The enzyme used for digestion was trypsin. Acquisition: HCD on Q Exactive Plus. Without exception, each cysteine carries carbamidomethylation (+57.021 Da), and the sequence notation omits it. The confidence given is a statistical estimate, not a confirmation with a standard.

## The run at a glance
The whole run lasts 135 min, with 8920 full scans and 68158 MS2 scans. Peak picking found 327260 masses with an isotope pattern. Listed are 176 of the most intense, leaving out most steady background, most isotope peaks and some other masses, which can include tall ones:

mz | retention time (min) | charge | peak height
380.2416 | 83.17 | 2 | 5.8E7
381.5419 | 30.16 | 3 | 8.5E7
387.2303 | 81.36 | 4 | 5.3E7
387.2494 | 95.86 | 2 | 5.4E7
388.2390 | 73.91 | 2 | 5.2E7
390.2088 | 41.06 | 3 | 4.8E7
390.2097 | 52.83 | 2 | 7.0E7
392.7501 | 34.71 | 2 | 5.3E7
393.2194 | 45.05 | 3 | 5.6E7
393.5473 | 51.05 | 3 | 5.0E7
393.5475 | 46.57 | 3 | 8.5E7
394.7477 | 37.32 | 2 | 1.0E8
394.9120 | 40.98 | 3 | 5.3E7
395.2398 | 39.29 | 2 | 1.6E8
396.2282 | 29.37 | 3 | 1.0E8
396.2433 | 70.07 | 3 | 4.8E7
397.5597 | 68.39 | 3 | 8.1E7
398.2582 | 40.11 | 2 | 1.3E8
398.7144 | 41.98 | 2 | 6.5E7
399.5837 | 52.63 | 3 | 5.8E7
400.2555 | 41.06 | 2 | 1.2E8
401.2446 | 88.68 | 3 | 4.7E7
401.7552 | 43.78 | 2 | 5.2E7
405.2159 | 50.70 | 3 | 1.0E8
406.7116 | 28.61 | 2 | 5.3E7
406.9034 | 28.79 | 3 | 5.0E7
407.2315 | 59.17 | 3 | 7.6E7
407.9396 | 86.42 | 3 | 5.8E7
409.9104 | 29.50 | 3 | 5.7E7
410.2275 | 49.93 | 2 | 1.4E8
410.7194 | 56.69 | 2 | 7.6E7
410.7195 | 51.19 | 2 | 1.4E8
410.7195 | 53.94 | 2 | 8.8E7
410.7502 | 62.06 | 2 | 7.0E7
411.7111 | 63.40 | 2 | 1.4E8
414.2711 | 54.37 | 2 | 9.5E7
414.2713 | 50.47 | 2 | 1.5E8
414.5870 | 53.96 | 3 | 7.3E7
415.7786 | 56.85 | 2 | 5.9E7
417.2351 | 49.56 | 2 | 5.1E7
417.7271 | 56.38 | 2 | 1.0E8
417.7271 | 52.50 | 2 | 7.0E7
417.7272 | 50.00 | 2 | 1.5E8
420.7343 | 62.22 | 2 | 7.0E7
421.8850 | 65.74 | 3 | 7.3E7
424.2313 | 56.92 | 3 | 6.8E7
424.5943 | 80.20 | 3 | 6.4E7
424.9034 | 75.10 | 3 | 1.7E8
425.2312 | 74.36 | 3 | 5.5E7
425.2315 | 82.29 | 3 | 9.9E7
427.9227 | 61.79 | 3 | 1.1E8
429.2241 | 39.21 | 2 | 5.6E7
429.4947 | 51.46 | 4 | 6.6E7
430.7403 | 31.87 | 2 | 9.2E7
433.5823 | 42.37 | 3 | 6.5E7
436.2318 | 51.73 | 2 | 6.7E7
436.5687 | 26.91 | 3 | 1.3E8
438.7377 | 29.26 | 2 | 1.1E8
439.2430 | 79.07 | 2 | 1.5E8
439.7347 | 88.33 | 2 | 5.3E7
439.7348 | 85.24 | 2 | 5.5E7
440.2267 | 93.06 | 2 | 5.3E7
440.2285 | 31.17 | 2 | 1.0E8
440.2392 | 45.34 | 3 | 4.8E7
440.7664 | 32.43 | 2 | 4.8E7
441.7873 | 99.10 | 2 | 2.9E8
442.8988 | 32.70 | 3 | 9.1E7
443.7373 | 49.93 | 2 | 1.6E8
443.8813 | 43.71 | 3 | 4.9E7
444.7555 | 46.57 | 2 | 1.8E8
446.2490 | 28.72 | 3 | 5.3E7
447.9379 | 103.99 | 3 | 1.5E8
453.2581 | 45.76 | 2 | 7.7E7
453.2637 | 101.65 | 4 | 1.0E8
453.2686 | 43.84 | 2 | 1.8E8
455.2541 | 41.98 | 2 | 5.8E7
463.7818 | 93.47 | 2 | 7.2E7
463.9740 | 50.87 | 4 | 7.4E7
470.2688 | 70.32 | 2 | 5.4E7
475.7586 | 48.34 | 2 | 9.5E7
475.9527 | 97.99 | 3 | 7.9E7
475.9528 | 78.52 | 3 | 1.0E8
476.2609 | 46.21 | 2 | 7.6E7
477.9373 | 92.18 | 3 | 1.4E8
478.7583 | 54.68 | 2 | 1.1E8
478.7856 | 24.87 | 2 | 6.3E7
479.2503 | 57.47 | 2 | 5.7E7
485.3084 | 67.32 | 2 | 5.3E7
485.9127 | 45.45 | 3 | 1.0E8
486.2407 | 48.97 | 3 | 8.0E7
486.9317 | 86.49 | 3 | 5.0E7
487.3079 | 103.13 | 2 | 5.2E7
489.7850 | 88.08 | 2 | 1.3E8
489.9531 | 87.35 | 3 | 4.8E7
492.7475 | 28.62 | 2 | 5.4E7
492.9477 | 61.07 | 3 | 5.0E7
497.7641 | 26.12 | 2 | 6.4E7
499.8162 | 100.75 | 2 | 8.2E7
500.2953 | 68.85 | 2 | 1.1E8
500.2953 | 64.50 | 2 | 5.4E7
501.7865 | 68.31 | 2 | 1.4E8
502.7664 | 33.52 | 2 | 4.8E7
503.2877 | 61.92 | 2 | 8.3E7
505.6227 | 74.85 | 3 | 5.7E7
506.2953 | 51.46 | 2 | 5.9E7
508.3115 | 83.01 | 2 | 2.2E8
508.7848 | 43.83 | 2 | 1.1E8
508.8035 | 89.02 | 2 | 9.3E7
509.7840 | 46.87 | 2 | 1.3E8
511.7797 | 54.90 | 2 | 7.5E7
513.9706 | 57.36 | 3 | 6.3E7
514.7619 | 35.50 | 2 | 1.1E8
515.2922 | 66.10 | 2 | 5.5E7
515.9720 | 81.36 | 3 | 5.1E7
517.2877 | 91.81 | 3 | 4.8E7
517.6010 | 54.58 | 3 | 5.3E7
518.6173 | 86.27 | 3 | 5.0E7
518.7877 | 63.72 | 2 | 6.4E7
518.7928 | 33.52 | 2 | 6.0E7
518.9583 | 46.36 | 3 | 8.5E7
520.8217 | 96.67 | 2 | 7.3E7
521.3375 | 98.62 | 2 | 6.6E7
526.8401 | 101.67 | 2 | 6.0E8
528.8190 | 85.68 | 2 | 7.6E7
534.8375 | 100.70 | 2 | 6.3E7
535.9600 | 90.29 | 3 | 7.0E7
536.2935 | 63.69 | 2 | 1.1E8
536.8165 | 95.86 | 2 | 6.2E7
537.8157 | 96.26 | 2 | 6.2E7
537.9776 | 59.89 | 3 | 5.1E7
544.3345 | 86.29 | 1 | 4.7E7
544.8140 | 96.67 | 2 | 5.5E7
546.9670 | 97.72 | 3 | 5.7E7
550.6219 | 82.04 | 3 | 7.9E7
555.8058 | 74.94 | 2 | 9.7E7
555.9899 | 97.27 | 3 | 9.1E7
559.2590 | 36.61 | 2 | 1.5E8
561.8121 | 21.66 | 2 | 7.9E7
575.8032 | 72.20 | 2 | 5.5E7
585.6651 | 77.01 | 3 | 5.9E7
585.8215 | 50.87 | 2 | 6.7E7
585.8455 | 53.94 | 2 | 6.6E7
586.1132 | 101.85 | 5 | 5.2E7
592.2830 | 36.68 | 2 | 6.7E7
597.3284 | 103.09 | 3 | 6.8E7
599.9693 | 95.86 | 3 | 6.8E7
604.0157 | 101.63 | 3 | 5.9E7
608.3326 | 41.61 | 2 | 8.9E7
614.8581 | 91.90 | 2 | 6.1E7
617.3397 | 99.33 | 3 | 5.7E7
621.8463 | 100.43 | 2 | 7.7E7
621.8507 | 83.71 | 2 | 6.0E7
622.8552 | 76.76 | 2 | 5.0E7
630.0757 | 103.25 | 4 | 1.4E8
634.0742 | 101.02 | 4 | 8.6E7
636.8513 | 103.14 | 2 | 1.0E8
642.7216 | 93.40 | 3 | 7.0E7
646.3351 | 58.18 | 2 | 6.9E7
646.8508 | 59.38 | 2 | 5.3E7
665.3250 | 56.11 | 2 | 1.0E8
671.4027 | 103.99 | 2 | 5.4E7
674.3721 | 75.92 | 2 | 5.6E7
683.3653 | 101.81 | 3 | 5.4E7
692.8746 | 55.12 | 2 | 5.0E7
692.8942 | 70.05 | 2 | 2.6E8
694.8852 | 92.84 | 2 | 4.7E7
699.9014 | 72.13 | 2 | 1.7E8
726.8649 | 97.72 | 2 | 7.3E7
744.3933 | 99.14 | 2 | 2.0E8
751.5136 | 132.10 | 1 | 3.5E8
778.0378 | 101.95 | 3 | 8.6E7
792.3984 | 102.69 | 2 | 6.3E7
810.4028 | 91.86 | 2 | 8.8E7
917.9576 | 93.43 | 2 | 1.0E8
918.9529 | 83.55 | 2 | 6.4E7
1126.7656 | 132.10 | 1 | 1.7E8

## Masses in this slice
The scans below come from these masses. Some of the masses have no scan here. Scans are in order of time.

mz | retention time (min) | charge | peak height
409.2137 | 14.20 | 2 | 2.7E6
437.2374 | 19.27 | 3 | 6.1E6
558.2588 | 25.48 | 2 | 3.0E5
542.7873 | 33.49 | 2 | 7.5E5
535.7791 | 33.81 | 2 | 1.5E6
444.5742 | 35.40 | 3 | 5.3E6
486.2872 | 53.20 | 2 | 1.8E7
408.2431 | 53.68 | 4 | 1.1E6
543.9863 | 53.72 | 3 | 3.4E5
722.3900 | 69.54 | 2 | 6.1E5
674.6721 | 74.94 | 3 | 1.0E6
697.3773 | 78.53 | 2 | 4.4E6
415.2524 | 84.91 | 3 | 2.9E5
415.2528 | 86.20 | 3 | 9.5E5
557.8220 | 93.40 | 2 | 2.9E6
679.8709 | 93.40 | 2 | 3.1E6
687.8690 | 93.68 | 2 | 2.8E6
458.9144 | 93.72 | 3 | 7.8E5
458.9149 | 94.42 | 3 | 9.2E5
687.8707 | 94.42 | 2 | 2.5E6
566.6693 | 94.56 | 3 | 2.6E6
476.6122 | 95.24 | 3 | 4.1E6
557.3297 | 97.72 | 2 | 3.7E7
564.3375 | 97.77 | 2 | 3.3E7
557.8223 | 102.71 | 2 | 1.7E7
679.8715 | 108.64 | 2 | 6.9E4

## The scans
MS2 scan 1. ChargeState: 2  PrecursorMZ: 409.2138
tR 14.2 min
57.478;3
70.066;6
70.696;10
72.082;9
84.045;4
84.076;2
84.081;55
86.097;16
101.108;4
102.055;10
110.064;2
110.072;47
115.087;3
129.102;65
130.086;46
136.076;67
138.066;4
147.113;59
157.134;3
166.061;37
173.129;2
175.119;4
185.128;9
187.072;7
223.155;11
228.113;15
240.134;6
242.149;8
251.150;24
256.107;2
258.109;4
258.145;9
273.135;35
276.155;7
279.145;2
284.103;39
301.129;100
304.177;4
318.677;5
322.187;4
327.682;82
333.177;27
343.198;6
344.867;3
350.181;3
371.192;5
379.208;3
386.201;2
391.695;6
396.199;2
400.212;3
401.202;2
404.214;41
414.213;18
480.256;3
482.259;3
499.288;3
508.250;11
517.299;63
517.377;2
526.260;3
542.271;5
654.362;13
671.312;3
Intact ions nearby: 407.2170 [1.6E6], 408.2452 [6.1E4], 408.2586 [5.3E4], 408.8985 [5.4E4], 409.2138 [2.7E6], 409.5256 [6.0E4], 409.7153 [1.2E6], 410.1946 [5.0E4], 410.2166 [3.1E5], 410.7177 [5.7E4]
Fragment assignments: y1 = 147.113; y2 = 276.155; y3 = 333.177; y4 = 404.214; y5 = 517.299; y6 = 654.362; y6++ = 327.682; b2 = 301.129; b3 = 414.213; b5 = 542.271; b6 = 671.312; y1-H2O = 129.102; y1-NH3 = 130.086; y2-H2O = 258.145; y4-H2O = 386.201; y5-H2O = 499.288; y6-H2O++ = 318.677; b3-H2O = 396.199; a2 = 273.135; prec-H2O++ = 400.212; LA-CO internal = 157.134; LA internal = 185.128; GE internal = 187.072; HL-CO internal = 223.155; LAG internal = 242.149; HL internal = 251.150; AGE internal = 258.109; HLA internal = 322.187; LAGE internal = 371.192; HLAG internal = 379.208; immonium E-H2O = 84.045; immonium K-NH3 = 84.081; immonium L/I = 86.097; immonium K = 101.108; immonium E = 102.055; immonium H = 110.072; immonium Y = 136.076
Possible identities:
  YHLAGEK, confident

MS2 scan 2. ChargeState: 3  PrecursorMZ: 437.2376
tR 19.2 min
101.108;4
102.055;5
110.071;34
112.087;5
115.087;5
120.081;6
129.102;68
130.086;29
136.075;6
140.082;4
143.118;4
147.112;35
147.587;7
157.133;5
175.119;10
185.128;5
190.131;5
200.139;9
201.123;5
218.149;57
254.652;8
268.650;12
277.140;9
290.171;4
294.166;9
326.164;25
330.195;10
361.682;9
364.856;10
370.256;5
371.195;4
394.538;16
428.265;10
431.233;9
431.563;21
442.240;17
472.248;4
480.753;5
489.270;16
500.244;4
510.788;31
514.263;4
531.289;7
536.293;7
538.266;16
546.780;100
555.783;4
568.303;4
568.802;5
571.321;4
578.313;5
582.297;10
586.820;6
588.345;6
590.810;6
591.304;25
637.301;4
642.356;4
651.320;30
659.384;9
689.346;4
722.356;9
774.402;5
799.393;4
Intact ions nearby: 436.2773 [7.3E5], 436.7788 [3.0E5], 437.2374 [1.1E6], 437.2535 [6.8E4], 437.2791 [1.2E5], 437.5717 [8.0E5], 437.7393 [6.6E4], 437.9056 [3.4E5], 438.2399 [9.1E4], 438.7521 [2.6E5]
Fragment assignments: y1 = 175.119; y4 = 531.289; y5 = 659.384; y5++ = 330.195; b2 = 294.166; b2++ = 147.587; b5 = 651.320; b5++ = 326.164; y4-NH3 = 514.263; y5-NH3 = 642.356; b2-NH3 = 277.140; prec-H2O+++ = 431.233; prec-NH3+++ = 431.563; immonium K = 101.108; immonium E = 102.055; immonium H = 110.071; immonium R-NH3 = 112.087
Possible identities:
  RHLDEKNEIR, possible
  RHLEDKNEIR, unlikely
These differ by one swap of neighbours.

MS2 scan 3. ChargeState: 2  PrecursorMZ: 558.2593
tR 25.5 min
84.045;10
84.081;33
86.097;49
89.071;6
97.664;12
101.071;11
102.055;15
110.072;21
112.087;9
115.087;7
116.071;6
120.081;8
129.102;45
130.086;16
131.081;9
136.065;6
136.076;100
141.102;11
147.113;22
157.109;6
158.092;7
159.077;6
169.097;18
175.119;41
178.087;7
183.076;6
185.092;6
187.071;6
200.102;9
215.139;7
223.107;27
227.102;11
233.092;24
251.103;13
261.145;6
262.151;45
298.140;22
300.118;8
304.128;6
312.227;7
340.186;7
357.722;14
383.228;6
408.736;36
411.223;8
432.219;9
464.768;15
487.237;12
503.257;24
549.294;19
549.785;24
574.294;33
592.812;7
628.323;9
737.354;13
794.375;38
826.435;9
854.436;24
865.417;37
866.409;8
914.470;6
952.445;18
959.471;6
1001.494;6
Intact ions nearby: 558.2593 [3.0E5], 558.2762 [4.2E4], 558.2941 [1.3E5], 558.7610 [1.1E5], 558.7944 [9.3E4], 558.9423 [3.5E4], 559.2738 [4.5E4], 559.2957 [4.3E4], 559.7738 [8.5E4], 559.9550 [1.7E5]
Fragment assignments: y1 = 175.119; y4 = 432.219; y5 = 503.257; y6 = 574.294; y7 = 737.354; y8 = 794.375; y9 = 865.417; y10 = 952.445; b2 = 251.103; y1-H2O = 157.109; y1-NH3 = 158.092; b2-H2O = 233.092; b3-H2O = 304.128; a2 = 223.107; AAG internal = 200.102; immonium R-NH3 = 112.087; immonium Y = 136.076
Possible identities:
  YSAGYAAAGQ(+0.98)R, probable

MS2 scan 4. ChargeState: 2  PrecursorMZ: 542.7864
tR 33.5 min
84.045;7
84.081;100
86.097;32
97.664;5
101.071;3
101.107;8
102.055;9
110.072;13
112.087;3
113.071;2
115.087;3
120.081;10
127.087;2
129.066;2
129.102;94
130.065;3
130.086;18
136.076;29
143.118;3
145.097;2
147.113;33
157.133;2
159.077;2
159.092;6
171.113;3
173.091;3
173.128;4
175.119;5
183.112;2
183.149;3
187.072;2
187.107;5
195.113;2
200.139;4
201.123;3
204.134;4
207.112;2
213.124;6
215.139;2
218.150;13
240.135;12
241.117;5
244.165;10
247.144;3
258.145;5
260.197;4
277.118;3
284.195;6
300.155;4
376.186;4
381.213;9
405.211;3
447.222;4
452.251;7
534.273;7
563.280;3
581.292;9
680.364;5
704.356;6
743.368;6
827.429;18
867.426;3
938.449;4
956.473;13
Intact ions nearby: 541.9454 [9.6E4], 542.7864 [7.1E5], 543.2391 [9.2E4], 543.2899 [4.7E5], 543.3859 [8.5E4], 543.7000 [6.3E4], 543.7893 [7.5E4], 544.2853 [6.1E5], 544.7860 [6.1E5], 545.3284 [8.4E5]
Fragment assignments: nothing assigned
Possible identities: no confident match

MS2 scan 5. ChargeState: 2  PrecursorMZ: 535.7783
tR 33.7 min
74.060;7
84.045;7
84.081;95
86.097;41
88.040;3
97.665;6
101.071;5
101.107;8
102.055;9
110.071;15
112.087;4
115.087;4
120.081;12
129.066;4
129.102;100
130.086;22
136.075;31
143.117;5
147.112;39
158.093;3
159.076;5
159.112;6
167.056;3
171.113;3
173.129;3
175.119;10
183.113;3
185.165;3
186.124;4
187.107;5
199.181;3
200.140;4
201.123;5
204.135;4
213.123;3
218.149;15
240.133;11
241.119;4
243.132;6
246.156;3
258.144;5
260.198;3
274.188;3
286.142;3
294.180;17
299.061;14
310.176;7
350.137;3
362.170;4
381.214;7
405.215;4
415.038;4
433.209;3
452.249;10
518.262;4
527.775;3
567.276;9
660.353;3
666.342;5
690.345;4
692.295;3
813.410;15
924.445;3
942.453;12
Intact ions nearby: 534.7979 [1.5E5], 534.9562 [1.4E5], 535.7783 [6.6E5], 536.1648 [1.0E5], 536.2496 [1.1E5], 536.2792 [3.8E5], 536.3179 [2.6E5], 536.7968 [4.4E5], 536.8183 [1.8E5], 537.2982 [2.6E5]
Fragment assignments: y1 = 147.112; y2 = 218.149; y3 = 381.214; y4 = 452.249; y5 = 567.276; y6 = 666.342; y7 = 813.410; y8 = 942.453; b2 = 258.144; b3 = 405.215; b6 = 690.345; b8 = 924.445; y1-H2O = 129.102; y1-NH3 = 130.086; y2-H2O = 200.140; y2-NH3 = 201.123; b2-H2O = 240.133; b2-NH3 = 241.119; a1 = 101.107; FVD internal = 362.170; FVDA internal = 433.209; immonium E-H2O = 84.045; immonium K-NH3 = 84.081; immonium D = 88.040; immonium E = 102.055; immonium F = 120.081; immonium Y = 136.075
Possible identities:
  KEFVDAYAK, confident

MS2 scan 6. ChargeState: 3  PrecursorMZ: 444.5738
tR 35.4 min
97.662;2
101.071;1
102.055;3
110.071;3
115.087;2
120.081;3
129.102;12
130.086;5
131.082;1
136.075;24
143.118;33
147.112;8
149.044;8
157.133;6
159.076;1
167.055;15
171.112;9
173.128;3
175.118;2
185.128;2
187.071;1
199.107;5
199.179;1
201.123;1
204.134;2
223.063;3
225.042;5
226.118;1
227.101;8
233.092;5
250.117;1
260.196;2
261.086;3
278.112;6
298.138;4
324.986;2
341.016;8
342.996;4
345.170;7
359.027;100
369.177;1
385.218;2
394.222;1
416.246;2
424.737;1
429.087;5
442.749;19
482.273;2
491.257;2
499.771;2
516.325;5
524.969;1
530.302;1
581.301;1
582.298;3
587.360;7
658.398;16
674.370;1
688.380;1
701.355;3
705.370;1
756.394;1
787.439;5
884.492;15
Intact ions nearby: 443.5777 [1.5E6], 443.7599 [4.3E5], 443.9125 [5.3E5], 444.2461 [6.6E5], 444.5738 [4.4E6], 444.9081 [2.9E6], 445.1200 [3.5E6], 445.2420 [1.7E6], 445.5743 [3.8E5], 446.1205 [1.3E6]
Fragment assignments: y1 = 147.112; y5 = 516.325; y6 = 587.360; y7 = 658.398; y8 = 787.439; y8++ = 394.222; y9 = 884.492; y9++ = 442.749; y10++ = 499.771; y11++ = 581.301; b2 = 171.112; y1-H2O = 129.102; y1-NH3 = 130.086; y2-NH3 = 201.123; y8-H2O++ = 385.218; y10-NH3++ = 491.257; a2 = 143.118; PEA internal = 298.138; PEAA internal = 369.177; immonium E = 102.055; immonium Y = 136.075
Possible identities:
  AVYNPEAAAARAK, confident

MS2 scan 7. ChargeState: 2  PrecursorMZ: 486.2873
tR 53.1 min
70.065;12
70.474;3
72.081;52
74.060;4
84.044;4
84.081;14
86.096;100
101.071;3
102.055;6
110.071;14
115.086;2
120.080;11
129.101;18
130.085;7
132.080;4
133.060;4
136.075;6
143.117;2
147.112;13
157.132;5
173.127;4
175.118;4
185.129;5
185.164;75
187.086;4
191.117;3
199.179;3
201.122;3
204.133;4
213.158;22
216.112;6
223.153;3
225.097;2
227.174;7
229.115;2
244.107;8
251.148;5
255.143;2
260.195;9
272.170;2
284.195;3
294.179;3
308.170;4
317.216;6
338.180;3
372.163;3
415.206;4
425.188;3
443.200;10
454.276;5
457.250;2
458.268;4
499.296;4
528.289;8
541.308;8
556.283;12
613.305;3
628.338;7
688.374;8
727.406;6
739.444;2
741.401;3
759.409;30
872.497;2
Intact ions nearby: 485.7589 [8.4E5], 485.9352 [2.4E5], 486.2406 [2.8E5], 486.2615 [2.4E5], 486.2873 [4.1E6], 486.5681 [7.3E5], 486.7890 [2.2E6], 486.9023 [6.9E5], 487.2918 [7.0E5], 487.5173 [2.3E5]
Fragment assignments: y1 = 147.112; y2 = 204.133; y3 = 317.216; y4 = 454.276; y5 = 541.308; y6 = 688.374; y7 = 759.409; y8 = 872.497; b2 = 213.158; b3 = 284.195; y1-H2O = 129.101; y1-NH3 = 130.085; y7-H2O = 741.401; a2 = 185.164; IA-CO internal = 157.132; IA internal = 185.129; HL-CO internal = 223.153; SH internal = 225.097; HL internal = 251.148; HLG internal = 308.170; SHL internal = 338.180; FSH internal = 372.163; AFSH internal = 443.200; immonium V = 72.081; immonium K-NH3 = 84.081; immonium L/I = 86.096; immonium H = 110.071; immonium F = 120.080
Possible identities:
  VIAFSHLGK, confident

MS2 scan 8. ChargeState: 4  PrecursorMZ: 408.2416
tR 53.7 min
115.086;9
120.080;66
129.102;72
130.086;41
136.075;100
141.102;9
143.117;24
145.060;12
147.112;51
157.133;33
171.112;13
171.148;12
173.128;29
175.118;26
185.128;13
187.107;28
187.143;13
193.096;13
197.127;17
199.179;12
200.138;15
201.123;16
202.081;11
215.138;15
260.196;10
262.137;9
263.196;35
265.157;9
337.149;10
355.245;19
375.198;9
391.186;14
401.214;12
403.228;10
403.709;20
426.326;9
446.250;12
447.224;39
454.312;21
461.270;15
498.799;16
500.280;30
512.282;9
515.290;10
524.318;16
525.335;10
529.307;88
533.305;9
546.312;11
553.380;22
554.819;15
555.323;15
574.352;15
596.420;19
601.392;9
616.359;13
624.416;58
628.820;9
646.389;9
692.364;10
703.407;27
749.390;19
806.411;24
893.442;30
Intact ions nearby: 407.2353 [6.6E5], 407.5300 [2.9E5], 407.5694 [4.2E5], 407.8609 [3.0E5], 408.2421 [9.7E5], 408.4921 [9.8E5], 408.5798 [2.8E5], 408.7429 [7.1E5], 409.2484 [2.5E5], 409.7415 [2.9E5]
Fragment assignments: y1 = 147.112; y4 = 529.307; y4++ = 265.157; y5 = 692.364; y6 = 749.390; y6++ = 375.198; y7 = 806.411; y7++ = 403.709; y8 = 893.442; y8++ = 447.224; b3 = 355.245; b4 = 454.312; b5 = 553.380; b6 = 624.416; y1-H2O = 129.102; y1-NH3 = 130.086; y4-NH3 = 512.282; a2 = 171.148; a6 = 596.420; VA-CO internal = 143.117; SG internal = 145.060; AL-CO internal = 157.133; VA internal = 171.112; LS-CO internal = 173.128; AL internal = 185.128; LS internal = 201.123; SGG internal = 202.081; immonium Y = 136.075
Possible identities:
  VVRVVALSGGYPREK, confident

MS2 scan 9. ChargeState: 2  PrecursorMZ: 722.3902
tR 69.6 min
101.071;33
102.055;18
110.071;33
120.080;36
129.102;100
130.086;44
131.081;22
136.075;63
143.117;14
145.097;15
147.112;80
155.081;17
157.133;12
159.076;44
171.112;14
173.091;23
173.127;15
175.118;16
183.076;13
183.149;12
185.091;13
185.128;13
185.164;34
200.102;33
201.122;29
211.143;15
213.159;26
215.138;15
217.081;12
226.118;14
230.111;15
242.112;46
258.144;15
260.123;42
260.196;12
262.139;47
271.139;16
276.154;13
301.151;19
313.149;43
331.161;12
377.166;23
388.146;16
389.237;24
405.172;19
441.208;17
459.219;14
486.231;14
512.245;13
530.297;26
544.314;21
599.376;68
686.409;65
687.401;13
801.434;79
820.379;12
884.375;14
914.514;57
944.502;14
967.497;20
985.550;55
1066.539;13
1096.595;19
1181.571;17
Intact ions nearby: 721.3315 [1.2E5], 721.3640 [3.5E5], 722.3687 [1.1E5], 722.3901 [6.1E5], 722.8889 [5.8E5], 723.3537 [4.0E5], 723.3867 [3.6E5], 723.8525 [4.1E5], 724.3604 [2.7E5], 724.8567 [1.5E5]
Fragment assignments: y1 = 147.112; y2 = 276.154; y3 = 389.237; y5 = 599.376; y6 = 686.409; y7 = 801.434; y8 = 914.514; y9 = 985.550; b2 = 159.076; b3 = 260.123; b4 = 331.161; b5 = 459.219; y1-H2O = 129.102; y1-NH3 = 130.086; y2-H2O = 258.144; y10-NH3 = 1096.595; b3-H2O = 242.112; b4-H2O = 313.149; b5-H2O = 441.208; b6-H2O = 512.245; a2 = 131.081; AT-CO internal = 145.097; AT-H2O internal = 155.081; AL-CO internal = 157.133; AT internal = 173.091; PL-CO internal = 183.149; SP internal = 185.091; AL internal = 185.128; AQ internal = 200.102; PL internal = 211.143; AQA internal = 271.139; TAQ internal = 301.151; immonium Q = 101.071; immonium E = 102.055
Possible identities:
  SATAQALN(+0.98)SPLLEK, confident

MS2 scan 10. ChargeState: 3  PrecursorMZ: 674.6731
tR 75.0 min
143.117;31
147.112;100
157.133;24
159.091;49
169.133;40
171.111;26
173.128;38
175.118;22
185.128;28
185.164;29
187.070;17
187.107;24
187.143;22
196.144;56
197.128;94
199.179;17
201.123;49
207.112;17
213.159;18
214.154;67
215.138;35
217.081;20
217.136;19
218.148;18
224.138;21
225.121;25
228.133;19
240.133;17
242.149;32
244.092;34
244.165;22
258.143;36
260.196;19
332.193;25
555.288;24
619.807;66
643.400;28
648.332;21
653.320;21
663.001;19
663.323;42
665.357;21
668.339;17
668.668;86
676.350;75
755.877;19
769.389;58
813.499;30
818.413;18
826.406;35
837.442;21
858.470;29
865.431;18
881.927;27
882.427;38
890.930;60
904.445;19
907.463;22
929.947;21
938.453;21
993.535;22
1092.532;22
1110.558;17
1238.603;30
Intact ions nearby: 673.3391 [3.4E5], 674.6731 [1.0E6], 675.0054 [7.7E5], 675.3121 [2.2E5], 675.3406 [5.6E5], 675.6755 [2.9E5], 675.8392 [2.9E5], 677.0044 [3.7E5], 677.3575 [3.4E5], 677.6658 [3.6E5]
Fragment assignments: y1 = 147.112; y3 = 332.193; y7 = 907.463; y9++ = 555.288; y10 = 1238.603; y10++ = 619.807; y11++ = 676.350; y12++ = 769.389; y13++ = 826.406; y14++ = 890.930; b2 = 242.149; b15++ = 938.453; y2-NH3 = 258.143; y9-NH3 = 1092.532; y14-H2O++ = 881.927; y14-NH3++ = 882.427; b2-H2O = 224.138; b2-NH3 = 225.121; b15-NH3++ = 929.947; a2 = 214.154; prec-H2O+++ = 668.668; EN internal = 244.092; immonium W = 159.091
Possible identities:
  QIENWIETTRQQYGQK, confident

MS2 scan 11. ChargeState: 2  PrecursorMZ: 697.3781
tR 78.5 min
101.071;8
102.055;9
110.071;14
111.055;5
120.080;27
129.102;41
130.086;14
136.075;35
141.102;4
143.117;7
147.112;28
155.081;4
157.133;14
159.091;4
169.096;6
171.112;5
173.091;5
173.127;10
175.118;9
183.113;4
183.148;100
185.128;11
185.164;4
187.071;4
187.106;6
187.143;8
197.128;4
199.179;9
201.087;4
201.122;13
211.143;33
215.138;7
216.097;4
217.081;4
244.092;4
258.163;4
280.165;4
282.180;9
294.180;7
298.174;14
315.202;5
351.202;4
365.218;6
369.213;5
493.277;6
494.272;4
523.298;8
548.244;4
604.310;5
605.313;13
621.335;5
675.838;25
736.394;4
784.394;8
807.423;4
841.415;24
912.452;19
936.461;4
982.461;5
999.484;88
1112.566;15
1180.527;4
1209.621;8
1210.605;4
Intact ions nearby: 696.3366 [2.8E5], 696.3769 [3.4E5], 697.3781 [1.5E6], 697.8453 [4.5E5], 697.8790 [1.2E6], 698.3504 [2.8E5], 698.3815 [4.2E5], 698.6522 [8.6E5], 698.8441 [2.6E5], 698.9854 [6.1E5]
Fragment assignments: y1 = 147.112; y2 = 294.180; y3 = 365.218; y4 = 493.277; y5 = 621.335; y6 = 784.394; y7 = 841.415; y8 = 912.452; y9 = 999.484; y10 = 1112.566; y11 = 1209.621; y11++ = 605.313; b2 = 185.128; b3 = 282.180; y1-H2O = 129.102; y1-NH3 = 130.086; y5-NH3 = 604.310; y9-NH3 = 982.461; a2 = 157.133; AP-CO internal = 141.102; AP internal = 169.096; IS-CO internal = 173.127; IS-H2O internal = 183.113; PI-CO internal = 183.148; IS internal = 201.122; PI internal = 211.143; SAG internal = 216.097; PIS-H2O internal = 280.165; PIS internal = 298.174; APIS internal = 369.213; immonium Q = 101.071; immonium F = 120.080; immonium Y = 136.075
Possible identities:
  LAPISAGYQQAFK, confident

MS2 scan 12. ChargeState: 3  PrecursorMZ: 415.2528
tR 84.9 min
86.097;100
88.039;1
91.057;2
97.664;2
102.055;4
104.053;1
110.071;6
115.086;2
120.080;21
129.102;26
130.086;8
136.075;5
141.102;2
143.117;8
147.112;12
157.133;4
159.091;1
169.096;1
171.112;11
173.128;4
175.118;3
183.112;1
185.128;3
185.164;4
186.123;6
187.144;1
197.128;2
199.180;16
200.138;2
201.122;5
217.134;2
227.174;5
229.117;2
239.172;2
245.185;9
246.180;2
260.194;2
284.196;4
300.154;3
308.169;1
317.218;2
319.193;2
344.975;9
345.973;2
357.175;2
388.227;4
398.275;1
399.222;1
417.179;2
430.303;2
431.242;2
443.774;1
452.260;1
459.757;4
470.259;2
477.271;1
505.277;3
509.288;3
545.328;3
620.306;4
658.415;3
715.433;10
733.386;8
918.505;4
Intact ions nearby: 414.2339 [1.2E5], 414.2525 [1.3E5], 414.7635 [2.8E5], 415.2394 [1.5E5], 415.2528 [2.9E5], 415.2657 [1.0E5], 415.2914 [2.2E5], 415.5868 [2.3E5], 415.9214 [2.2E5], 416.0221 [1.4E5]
Fragment assignments: y1 = 147.112; y2 = 260.194; y3 = 317.218; y5 = 505.277; y6 = 620.306; y7 = 733.386; y8++ = 431.242; y9 = 918.505; y9++ = 459.757; y10++ = 509.288; b2 = 227.174; y1-H2O = 129.102; y1-NH3 = 130.086; a2 = 199.180; GL-CO internal = 143.117; GL internal = 171.112; GK internal = 186.123; LN(+0.98)-CO internal = 201.122; LN(+0.98) internal = 229.117; LVGK internal = 398.275; LN(+0.98)GM internal = 417.179; immonium L/I = 86.097; immonium M = 104.053
Possible identities:
  LLVGKLN(+0.98)GMGLK, confident

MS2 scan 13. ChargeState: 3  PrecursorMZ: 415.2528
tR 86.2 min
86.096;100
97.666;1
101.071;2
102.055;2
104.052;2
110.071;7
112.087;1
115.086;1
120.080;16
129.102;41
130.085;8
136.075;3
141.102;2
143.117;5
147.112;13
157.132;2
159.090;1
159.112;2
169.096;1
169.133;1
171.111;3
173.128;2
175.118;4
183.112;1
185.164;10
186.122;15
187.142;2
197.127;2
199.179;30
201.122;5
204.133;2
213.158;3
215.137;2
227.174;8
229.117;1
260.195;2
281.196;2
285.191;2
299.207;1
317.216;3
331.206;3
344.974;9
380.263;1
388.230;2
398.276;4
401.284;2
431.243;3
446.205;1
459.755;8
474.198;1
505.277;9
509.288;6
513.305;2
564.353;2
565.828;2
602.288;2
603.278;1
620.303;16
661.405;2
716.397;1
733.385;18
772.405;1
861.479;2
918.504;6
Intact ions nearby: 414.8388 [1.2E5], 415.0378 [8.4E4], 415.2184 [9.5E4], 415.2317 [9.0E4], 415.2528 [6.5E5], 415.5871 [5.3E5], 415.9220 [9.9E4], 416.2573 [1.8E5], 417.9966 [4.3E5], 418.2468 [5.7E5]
Same precursor as scan 12. The peaks in common include scan 12's y3, y5, y6, y7, y8++, y9, y9++ and y10++.
Fragment assignments: y1 = 147.112; y2 = 260.195; y3 = 317.216; y3++ = 159.112; y5 = 505.277; y6 = 620.303; y7 = 733.385; y8 = 861.479; y8++ = 431.243; y9 = 918.504; y9++ = 459.755; y10++ = 509.288; y11++ = 565.828; b2 = 227.174; y1-H2O = 129.102; y1-NH3 = 130.085; y3-H2O = 299.207; y6-NH3 = 603.278; a2 = 199.179; GL-CO internal = 143.117; GL internal = 171.111; LV-CO internal = 185.164; GK internal = 186.122; LN(+0.98)-CO internal = 201.122; LV internal = 213.158; LN(+0.98) internal = 229.117; VGK internal = 285.191; LVGK internal = 398.276; immonium L/I = 86.096; immonium M = 104.052
Possible identities:
  LLVGKLN(+0.98)GMGLK, confident

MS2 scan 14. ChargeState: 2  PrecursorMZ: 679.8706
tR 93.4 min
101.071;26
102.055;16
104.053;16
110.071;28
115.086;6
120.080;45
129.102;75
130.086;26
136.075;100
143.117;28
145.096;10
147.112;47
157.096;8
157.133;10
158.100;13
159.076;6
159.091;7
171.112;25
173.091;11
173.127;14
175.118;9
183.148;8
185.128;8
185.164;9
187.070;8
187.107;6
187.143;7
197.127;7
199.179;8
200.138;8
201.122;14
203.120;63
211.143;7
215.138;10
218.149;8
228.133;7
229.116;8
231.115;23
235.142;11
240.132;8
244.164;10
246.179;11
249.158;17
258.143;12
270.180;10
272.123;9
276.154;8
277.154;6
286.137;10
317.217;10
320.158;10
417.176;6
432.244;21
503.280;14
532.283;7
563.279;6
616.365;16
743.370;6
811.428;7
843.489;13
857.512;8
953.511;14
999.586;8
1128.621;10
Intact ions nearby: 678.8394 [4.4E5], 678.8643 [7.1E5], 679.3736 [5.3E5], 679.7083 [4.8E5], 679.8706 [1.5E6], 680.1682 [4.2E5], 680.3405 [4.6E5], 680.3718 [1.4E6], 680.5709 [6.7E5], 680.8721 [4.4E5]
Fragment assignments: y1 = 147.112; y2 = 246.179; y5 = 563.279; b2 = 171.112; b3 = 270.180; y1-H2O = 129.102; y1-NH3 = 130.086; a2 = 143.117; immonium E = 102.055; immonium M = 104.053
Possible identities:
  GLVAAIEAADAMVK, probable

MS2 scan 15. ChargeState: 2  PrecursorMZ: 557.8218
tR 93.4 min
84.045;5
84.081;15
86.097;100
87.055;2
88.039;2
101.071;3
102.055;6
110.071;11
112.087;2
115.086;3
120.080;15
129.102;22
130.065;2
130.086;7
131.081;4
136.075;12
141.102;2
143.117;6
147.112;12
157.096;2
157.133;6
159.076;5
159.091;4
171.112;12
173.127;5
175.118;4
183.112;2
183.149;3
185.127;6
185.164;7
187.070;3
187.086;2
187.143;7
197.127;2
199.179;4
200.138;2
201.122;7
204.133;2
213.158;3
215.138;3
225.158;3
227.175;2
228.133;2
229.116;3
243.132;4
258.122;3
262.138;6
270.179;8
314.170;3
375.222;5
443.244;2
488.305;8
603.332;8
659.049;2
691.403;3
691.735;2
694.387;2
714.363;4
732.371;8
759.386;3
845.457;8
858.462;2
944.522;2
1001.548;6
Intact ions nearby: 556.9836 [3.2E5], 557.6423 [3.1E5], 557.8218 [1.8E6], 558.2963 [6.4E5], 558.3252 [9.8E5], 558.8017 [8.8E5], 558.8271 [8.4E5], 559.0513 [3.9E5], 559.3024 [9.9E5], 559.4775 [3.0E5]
Fragment assignments: y1 = 147.112; y2 = 262.138; y3 = 375.222; y4 = 488.305; y5 = 603.332; y6 = 732.371; y7 = 845.457; y8 = 944.522; y9 = 1001.548; b2 = 171.112; b3 = 270.179; y1-H2O = 129.102; y1-NH3 = 130.086; y6-H2O = 714.363; a2 = 143.117; GV internal = 157.096; VI-CO internal = 185.164; LL-CO internal = 199.179; N(+0.98)L-CO internal = 201.122; VI internal = 213.158; IE-CO internal = 215.138; LL internal = 227.175; N(+0.98)L internal = 229.116; IE internal = 243.132; immonium E-H2O = 84.045; immonium K-NH3 = 84.081; immonium L/I = 86.097; immonium D = 88.039; immonium E = 102.055
Possible identities:
  IGVIEN(+0.98)LLDK, confident

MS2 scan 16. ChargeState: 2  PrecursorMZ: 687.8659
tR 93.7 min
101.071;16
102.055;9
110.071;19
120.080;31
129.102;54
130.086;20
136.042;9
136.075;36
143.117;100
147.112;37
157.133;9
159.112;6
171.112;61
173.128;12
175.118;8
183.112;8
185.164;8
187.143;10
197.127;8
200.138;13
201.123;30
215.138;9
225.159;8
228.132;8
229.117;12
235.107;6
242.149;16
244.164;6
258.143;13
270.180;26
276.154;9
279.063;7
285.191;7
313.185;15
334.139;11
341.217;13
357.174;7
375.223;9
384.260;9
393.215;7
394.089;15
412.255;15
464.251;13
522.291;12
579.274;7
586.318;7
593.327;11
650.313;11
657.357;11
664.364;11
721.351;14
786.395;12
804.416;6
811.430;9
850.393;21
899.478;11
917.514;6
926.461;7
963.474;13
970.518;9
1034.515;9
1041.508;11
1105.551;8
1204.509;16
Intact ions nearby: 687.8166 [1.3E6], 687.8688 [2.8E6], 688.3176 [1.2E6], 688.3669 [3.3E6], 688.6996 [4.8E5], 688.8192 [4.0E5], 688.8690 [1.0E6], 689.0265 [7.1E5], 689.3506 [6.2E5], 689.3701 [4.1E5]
Against scan 14, the neutral mass is about 15.99 Da heavier. Recurring here: scan 14's b2, b3 and y1. Moved by the same mass: that scan's y5 to 579.274.
Fragment assignments: y1 = 147.112; y3 = 393.215; y4 = 464.251; y5 = 579.274; y6 = 650.313; y7 = 721.351; y8 = 850.393; y9 = 963.474; y10 = 1034.515; y11 = 1105.551; b2 = 171.112; b3 = 270.180; b4 = 341.217; b5 = 412.255; y1-H2O = 129.102; y1-NH3 = 130.086; y6-CH4SO = 586.318; y7-CH4SO = 657.357; y8-CH4SO = 786.395; y9-CH4SO = 899.478; y10-CH4SO = 970.518; a2 = 143.117; a5 = 384.260; VAA internal = 242.149; immonium E = 102.055
Possible identities:
  GLVAAIEAADAM(+15.99)VK, confident

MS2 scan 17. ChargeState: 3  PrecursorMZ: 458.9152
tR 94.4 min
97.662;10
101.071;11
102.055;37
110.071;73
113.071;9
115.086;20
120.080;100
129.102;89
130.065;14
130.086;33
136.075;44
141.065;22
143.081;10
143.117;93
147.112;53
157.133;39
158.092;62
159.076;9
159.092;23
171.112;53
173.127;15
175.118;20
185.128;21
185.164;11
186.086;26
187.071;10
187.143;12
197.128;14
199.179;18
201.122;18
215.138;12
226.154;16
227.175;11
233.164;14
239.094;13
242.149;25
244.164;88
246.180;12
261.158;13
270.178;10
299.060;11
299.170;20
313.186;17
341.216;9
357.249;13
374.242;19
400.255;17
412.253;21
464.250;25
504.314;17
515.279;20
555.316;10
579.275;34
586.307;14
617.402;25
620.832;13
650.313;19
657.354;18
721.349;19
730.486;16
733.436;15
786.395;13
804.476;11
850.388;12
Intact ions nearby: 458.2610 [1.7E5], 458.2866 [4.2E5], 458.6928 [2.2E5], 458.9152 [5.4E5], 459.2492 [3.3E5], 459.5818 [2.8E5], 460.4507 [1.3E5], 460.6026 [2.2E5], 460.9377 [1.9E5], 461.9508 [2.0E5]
The same neutral mass as scan 16, in a different charge state. Recurring here: that scan's b4, b5, y1, y4, y5, y6, y7 and y8.
Fragment assignments: y1 = 147.112; y2 = 246.180; y4 = 464.250; y5 = 579.275; y6 = 650.313; y7 = 721.349; y8 = 850.388; b2 = 171.112; b3 = 270.178; b4 = 341.216; b5 = 412.253; y1-H2O = 129.102; y1-NH3 = 130.086; y4-CH4SO = 400.255; y5-CH4SO = 515.279; y7-CH4SO = 657.354; y8-CH4SO = 786.395; a2 = 143.117; VAA internal = 242.149; immonium E = 102.055
Possible identities:
  GLVAAIEAADAM(+15.99)VK, confident

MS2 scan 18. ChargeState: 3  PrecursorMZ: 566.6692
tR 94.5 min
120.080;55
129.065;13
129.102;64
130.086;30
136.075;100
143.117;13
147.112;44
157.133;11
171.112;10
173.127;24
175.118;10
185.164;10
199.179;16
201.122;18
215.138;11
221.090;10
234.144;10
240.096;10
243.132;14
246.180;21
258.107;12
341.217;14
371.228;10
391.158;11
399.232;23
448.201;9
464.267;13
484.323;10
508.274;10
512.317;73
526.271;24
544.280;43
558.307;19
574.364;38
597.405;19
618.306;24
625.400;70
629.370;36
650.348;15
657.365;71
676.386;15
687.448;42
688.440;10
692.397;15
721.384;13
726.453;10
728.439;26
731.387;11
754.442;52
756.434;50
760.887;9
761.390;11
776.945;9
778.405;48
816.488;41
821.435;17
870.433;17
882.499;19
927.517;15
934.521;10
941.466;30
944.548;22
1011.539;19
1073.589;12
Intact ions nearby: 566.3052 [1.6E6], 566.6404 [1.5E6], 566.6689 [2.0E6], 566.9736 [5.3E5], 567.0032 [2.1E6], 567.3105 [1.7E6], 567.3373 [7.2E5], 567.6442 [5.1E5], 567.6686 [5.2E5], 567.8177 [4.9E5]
Fragment assignments: y1 = 147.112; y2 = 234.144; y5 = 574.364; y6 = 687.448; y7 = 816.488; y8 = 944.548; y9 = 1073.589; b3 = 399.232; b4 = 512.317; b5 = 625.400; b6 = 754.442; b7 = 882.499; b8 = 1011.539; b11++ = 676.386; y1-H2O = 129.102; y1-NH3 = 130.086; y8-NH3 = 927.517; y8-NH3++ = 464.267; a4 = 484.323; a5 = 597.405
Possible identities:
  RLELIEQEIARISK, confident

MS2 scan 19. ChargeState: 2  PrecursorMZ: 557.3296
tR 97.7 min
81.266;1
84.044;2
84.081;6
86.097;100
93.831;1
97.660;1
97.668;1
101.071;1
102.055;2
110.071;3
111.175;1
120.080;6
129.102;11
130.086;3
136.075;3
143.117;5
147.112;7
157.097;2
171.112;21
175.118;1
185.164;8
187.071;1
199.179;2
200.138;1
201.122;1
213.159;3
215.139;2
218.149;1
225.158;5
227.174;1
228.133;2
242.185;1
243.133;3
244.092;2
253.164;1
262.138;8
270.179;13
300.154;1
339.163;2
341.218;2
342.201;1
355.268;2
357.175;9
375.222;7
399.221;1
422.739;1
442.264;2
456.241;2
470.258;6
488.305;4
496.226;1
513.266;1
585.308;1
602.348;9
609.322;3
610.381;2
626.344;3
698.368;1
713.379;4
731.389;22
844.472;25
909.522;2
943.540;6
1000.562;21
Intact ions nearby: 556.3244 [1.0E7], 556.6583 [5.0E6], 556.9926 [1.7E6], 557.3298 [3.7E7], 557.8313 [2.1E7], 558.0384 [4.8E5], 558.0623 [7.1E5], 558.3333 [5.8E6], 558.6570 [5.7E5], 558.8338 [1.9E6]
Relative to scan 15, this peptide measures about 0.98 Da lighter. Shared peaks include that scan's b2, b3, y1, y2, y3 and y4. Moved by the same mass: scan 15's y5 to 602.348, y6 to 731.389, y7 to 844.472, y8 to 943.540, y9 to 1000.562.
Fragment assignments: y1 = 147.112; y2 = 262.138; y3 = 375.222; y4 = 488.305; y5 = 602.348; y6 = 731.389; y7 = 844.472; y7++ = 422.739; y8 = 943.540; y9 = 1000.562; b2 = 171.112; b3 = 270.179; b6 = 626.344; y1-H2O = 129.102; y1-NH3 = 130.086; y6-H2O = 713.379; b6-NH3 = 609.322; a2 = 143.117; a3 = 242.185; GV internal = 157.097; VI-CO internal = 185.164; LL-CO internal = 199.179; NL-CO internal = 200.138; VI internal = 213.159; IE-CO internal = 215.139; LL internal = 227.174; NL internal = 228.133; IE internal = 243.133; EN internal = 244.092; IEN-H2O internal = 339.163; NLL internal = 341.218; VIE internal = 342.201; IEN internal = 357.175; GVIE internal = 399.221; VIEN internal = 456.241; IENL internal = 470.258; immonium E-H2O = 84.044; immonium K-NH3 = 84.081; immonium L/I = 86.097; immonium E = 102.055
Possible identities:
  IGVIENLLDK, confident

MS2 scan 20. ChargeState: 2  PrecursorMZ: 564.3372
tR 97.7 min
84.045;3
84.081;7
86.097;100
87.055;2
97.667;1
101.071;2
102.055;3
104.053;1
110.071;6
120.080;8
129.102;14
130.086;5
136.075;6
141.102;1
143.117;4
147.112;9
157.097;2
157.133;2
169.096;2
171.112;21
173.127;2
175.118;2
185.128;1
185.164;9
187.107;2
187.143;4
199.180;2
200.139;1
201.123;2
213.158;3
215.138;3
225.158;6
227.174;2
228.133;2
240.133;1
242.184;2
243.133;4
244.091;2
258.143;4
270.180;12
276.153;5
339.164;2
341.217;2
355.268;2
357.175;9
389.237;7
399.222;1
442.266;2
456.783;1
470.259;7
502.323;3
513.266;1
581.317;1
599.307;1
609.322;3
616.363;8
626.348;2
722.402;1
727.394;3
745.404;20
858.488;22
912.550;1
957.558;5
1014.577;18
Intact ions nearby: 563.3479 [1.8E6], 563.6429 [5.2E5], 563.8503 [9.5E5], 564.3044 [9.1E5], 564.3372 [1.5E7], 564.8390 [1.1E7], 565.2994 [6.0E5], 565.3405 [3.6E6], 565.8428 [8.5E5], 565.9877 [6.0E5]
Fragment assignments: nothing assigned
Possible identities: not identified

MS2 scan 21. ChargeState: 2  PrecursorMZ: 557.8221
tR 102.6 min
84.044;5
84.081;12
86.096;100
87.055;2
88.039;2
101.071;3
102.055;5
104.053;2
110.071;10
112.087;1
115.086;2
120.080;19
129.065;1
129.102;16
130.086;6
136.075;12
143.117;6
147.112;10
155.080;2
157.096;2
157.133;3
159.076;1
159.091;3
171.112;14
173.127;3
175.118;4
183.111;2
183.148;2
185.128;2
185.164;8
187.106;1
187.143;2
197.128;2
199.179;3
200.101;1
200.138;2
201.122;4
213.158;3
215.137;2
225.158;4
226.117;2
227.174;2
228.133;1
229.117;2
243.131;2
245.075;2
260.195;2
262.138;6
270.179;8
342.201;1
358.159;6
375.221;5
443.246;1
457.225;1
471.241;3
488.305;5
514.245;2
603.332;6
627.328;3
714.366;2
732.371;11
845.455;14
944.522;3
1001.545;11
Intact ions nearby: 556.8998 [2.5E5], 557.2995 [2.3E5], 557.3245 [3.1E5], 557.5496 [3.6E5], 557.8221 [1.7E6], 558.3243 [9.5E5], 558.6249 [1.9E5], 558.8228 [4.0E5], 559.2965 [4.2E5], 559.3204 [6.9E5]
The same precursor as scan 15, but 9 min later. Shared peaks include that scan's y2, y3, y4, y5, y6, y7, y8 and y9.
Fragment assignments: y1 = 147.112; y2 = 262.138; y3 = 375.221; y4 = 488.305; y5 = 603.332; y6 = 732.371; y7 = 845.455; y8 = 944.522; y9 = 1001.545; b2 = 171.112; b3 = 270.179; b6 = 627.328; y1-H2O = 129.102; y1-NH3 = 130.086; y6-H2O = 714.366; a2 = 143.117; GV internal = 157.096; VI-CO internal = 185.164; LL-CO internal = 199.179; N(+0.98)L-CO internal = 201.122; VI internal = 213.158; IE-CO internal = 215.137; LL internal = 227.174; N(+0.98)L internal = 229.117; IE internal = 243.131; EN(+0.98) internal = 245.075; VIE internal = 342.201; IEN(+0.98) internal = 358.159; VIEN(+0.98) internal = 457.225; IEN(+0.98)L internal = 471.241; immonium E-H2O = 84.044; immonium K-NH3 = 84.081; immonium L/I = 86.096; immonium D = 88.039; immonium E = 102.055
Possible identities:
  IGVIEN(+0.98)LLDK, confident

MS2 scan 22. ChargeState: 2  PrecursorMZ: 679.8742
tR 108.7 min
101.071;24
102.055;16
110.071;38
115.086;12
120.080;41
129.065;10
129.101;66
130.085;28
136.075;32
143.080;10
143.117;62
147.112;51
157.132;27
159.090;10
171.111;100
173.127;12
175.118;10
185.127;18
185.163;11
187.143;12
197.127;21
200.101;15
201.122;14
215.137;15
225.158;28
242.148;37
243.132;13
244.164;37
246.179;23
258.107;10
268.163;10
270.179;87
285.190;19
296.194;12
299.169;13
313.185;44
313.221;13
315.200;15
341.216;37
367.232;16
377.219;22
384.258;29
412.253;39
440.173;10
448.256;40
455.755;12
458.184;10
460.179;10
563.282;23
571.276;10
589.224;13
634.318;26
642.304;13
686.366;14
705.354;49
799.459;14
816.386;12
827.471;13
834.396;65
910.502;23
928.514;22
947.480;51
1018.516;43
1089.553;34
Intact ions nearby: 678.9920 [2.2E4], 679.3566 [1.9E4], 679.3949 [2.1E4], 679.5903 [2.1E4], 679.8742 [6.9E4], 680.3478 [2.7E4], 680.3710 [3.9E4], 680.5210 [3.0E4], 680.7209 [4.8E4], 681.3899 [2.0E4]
The same precursor as scan 14, but 15 min later. The peaks in common include scan 14's b2, b3, y1, y2 and y5.
Fragment assignments: y1 = 147.112; y2 = 246.179; y3 = 377.219; y4 = 448.256; y5 = 563.282; y6 = 634.318; y7 = 705.354; y8 = 834.396; y9 = 947.480; y10 = 1018.516; y11 = 1089.553; b2 = 171.111; b3 = 270.179; b4 = 341.216; b5 = 412.253; y1-H2O = 129.101; y1-NH3 = 130.085; y8-H2O = 816.386; a2 = 143.117; a4 = 313.221; a5 = 384.258; AI-CO internal = 157.132; AI internal = 185.127; IE-CO internal = 215.137; VAA internal = 242.148; IE internal = 243.132; AAD internal = 258.107; immonium E = 102.055
Possible identities:
  GLVAAIEAADAMVK, confident
Probable second peptide in the scan: AAISRGSLATLAQLEELAPK/3 at m/z 680.39, with b2 = 143.080; y2 = 244.164; y3 = 315.200; y6 = 686.366; b9 = 827.471; b10 = 928.514

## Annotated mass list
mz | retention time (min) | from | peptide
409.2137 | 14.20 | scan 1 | YHLAGEK
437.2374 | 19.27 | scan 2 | RHLDEKNEIR (only a guess)
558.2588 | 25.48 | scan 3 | YSAGYAAAGQ(+0.98)R
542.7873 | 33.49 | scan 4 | unassigned
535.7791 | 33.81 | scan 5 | KEFVDAYAK
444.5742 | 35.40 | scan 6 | AVYNPEAAAARAK
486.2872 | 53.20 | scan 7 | VIAFSHLGK
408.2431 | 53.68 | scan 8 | VVRVVALSGGYPREK
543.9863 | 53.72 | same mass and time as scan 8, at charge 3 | VVRVVALSGGYPREK
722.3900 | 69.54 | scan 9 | SATAQALN(+0.98)SPLLEK
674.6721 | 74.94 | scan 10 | QIENWIETTRQQYGQK
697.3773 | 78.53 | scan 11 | LAPISAGYQQAFK
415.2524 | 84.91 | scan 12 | LLVGKLN(+0.98)GMGLK
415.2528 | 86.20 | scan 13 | LLVGKLN(+0.98)GMGLK
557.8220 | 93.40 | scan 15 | IGVIEN(+0.98)LLDK
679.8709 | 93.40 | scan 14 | GLVAAIEAADAMVK
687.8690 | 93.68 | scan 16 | GLVAAIEAADAM(+15.99)VK
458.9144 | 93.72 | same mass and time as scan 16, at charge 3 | GLVAAIEAADAM(+15.99)VK
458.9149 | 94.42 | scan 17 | GLVAAIEAADAM(+15.99)VK
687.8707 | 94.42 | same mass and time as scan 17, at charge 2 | GLVAAIEAADAM(+15.99)VK
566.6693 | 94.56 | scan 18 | RLELIEQEIARISK
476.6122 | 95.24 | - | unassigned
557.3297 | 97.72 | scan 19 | IGVIENLLDK
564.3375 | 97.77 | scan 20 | unassigned
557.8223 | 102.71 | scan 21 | IGVIEN(+0.98)LLDK
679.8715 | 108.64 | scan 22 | GLVAAIEAADAMVK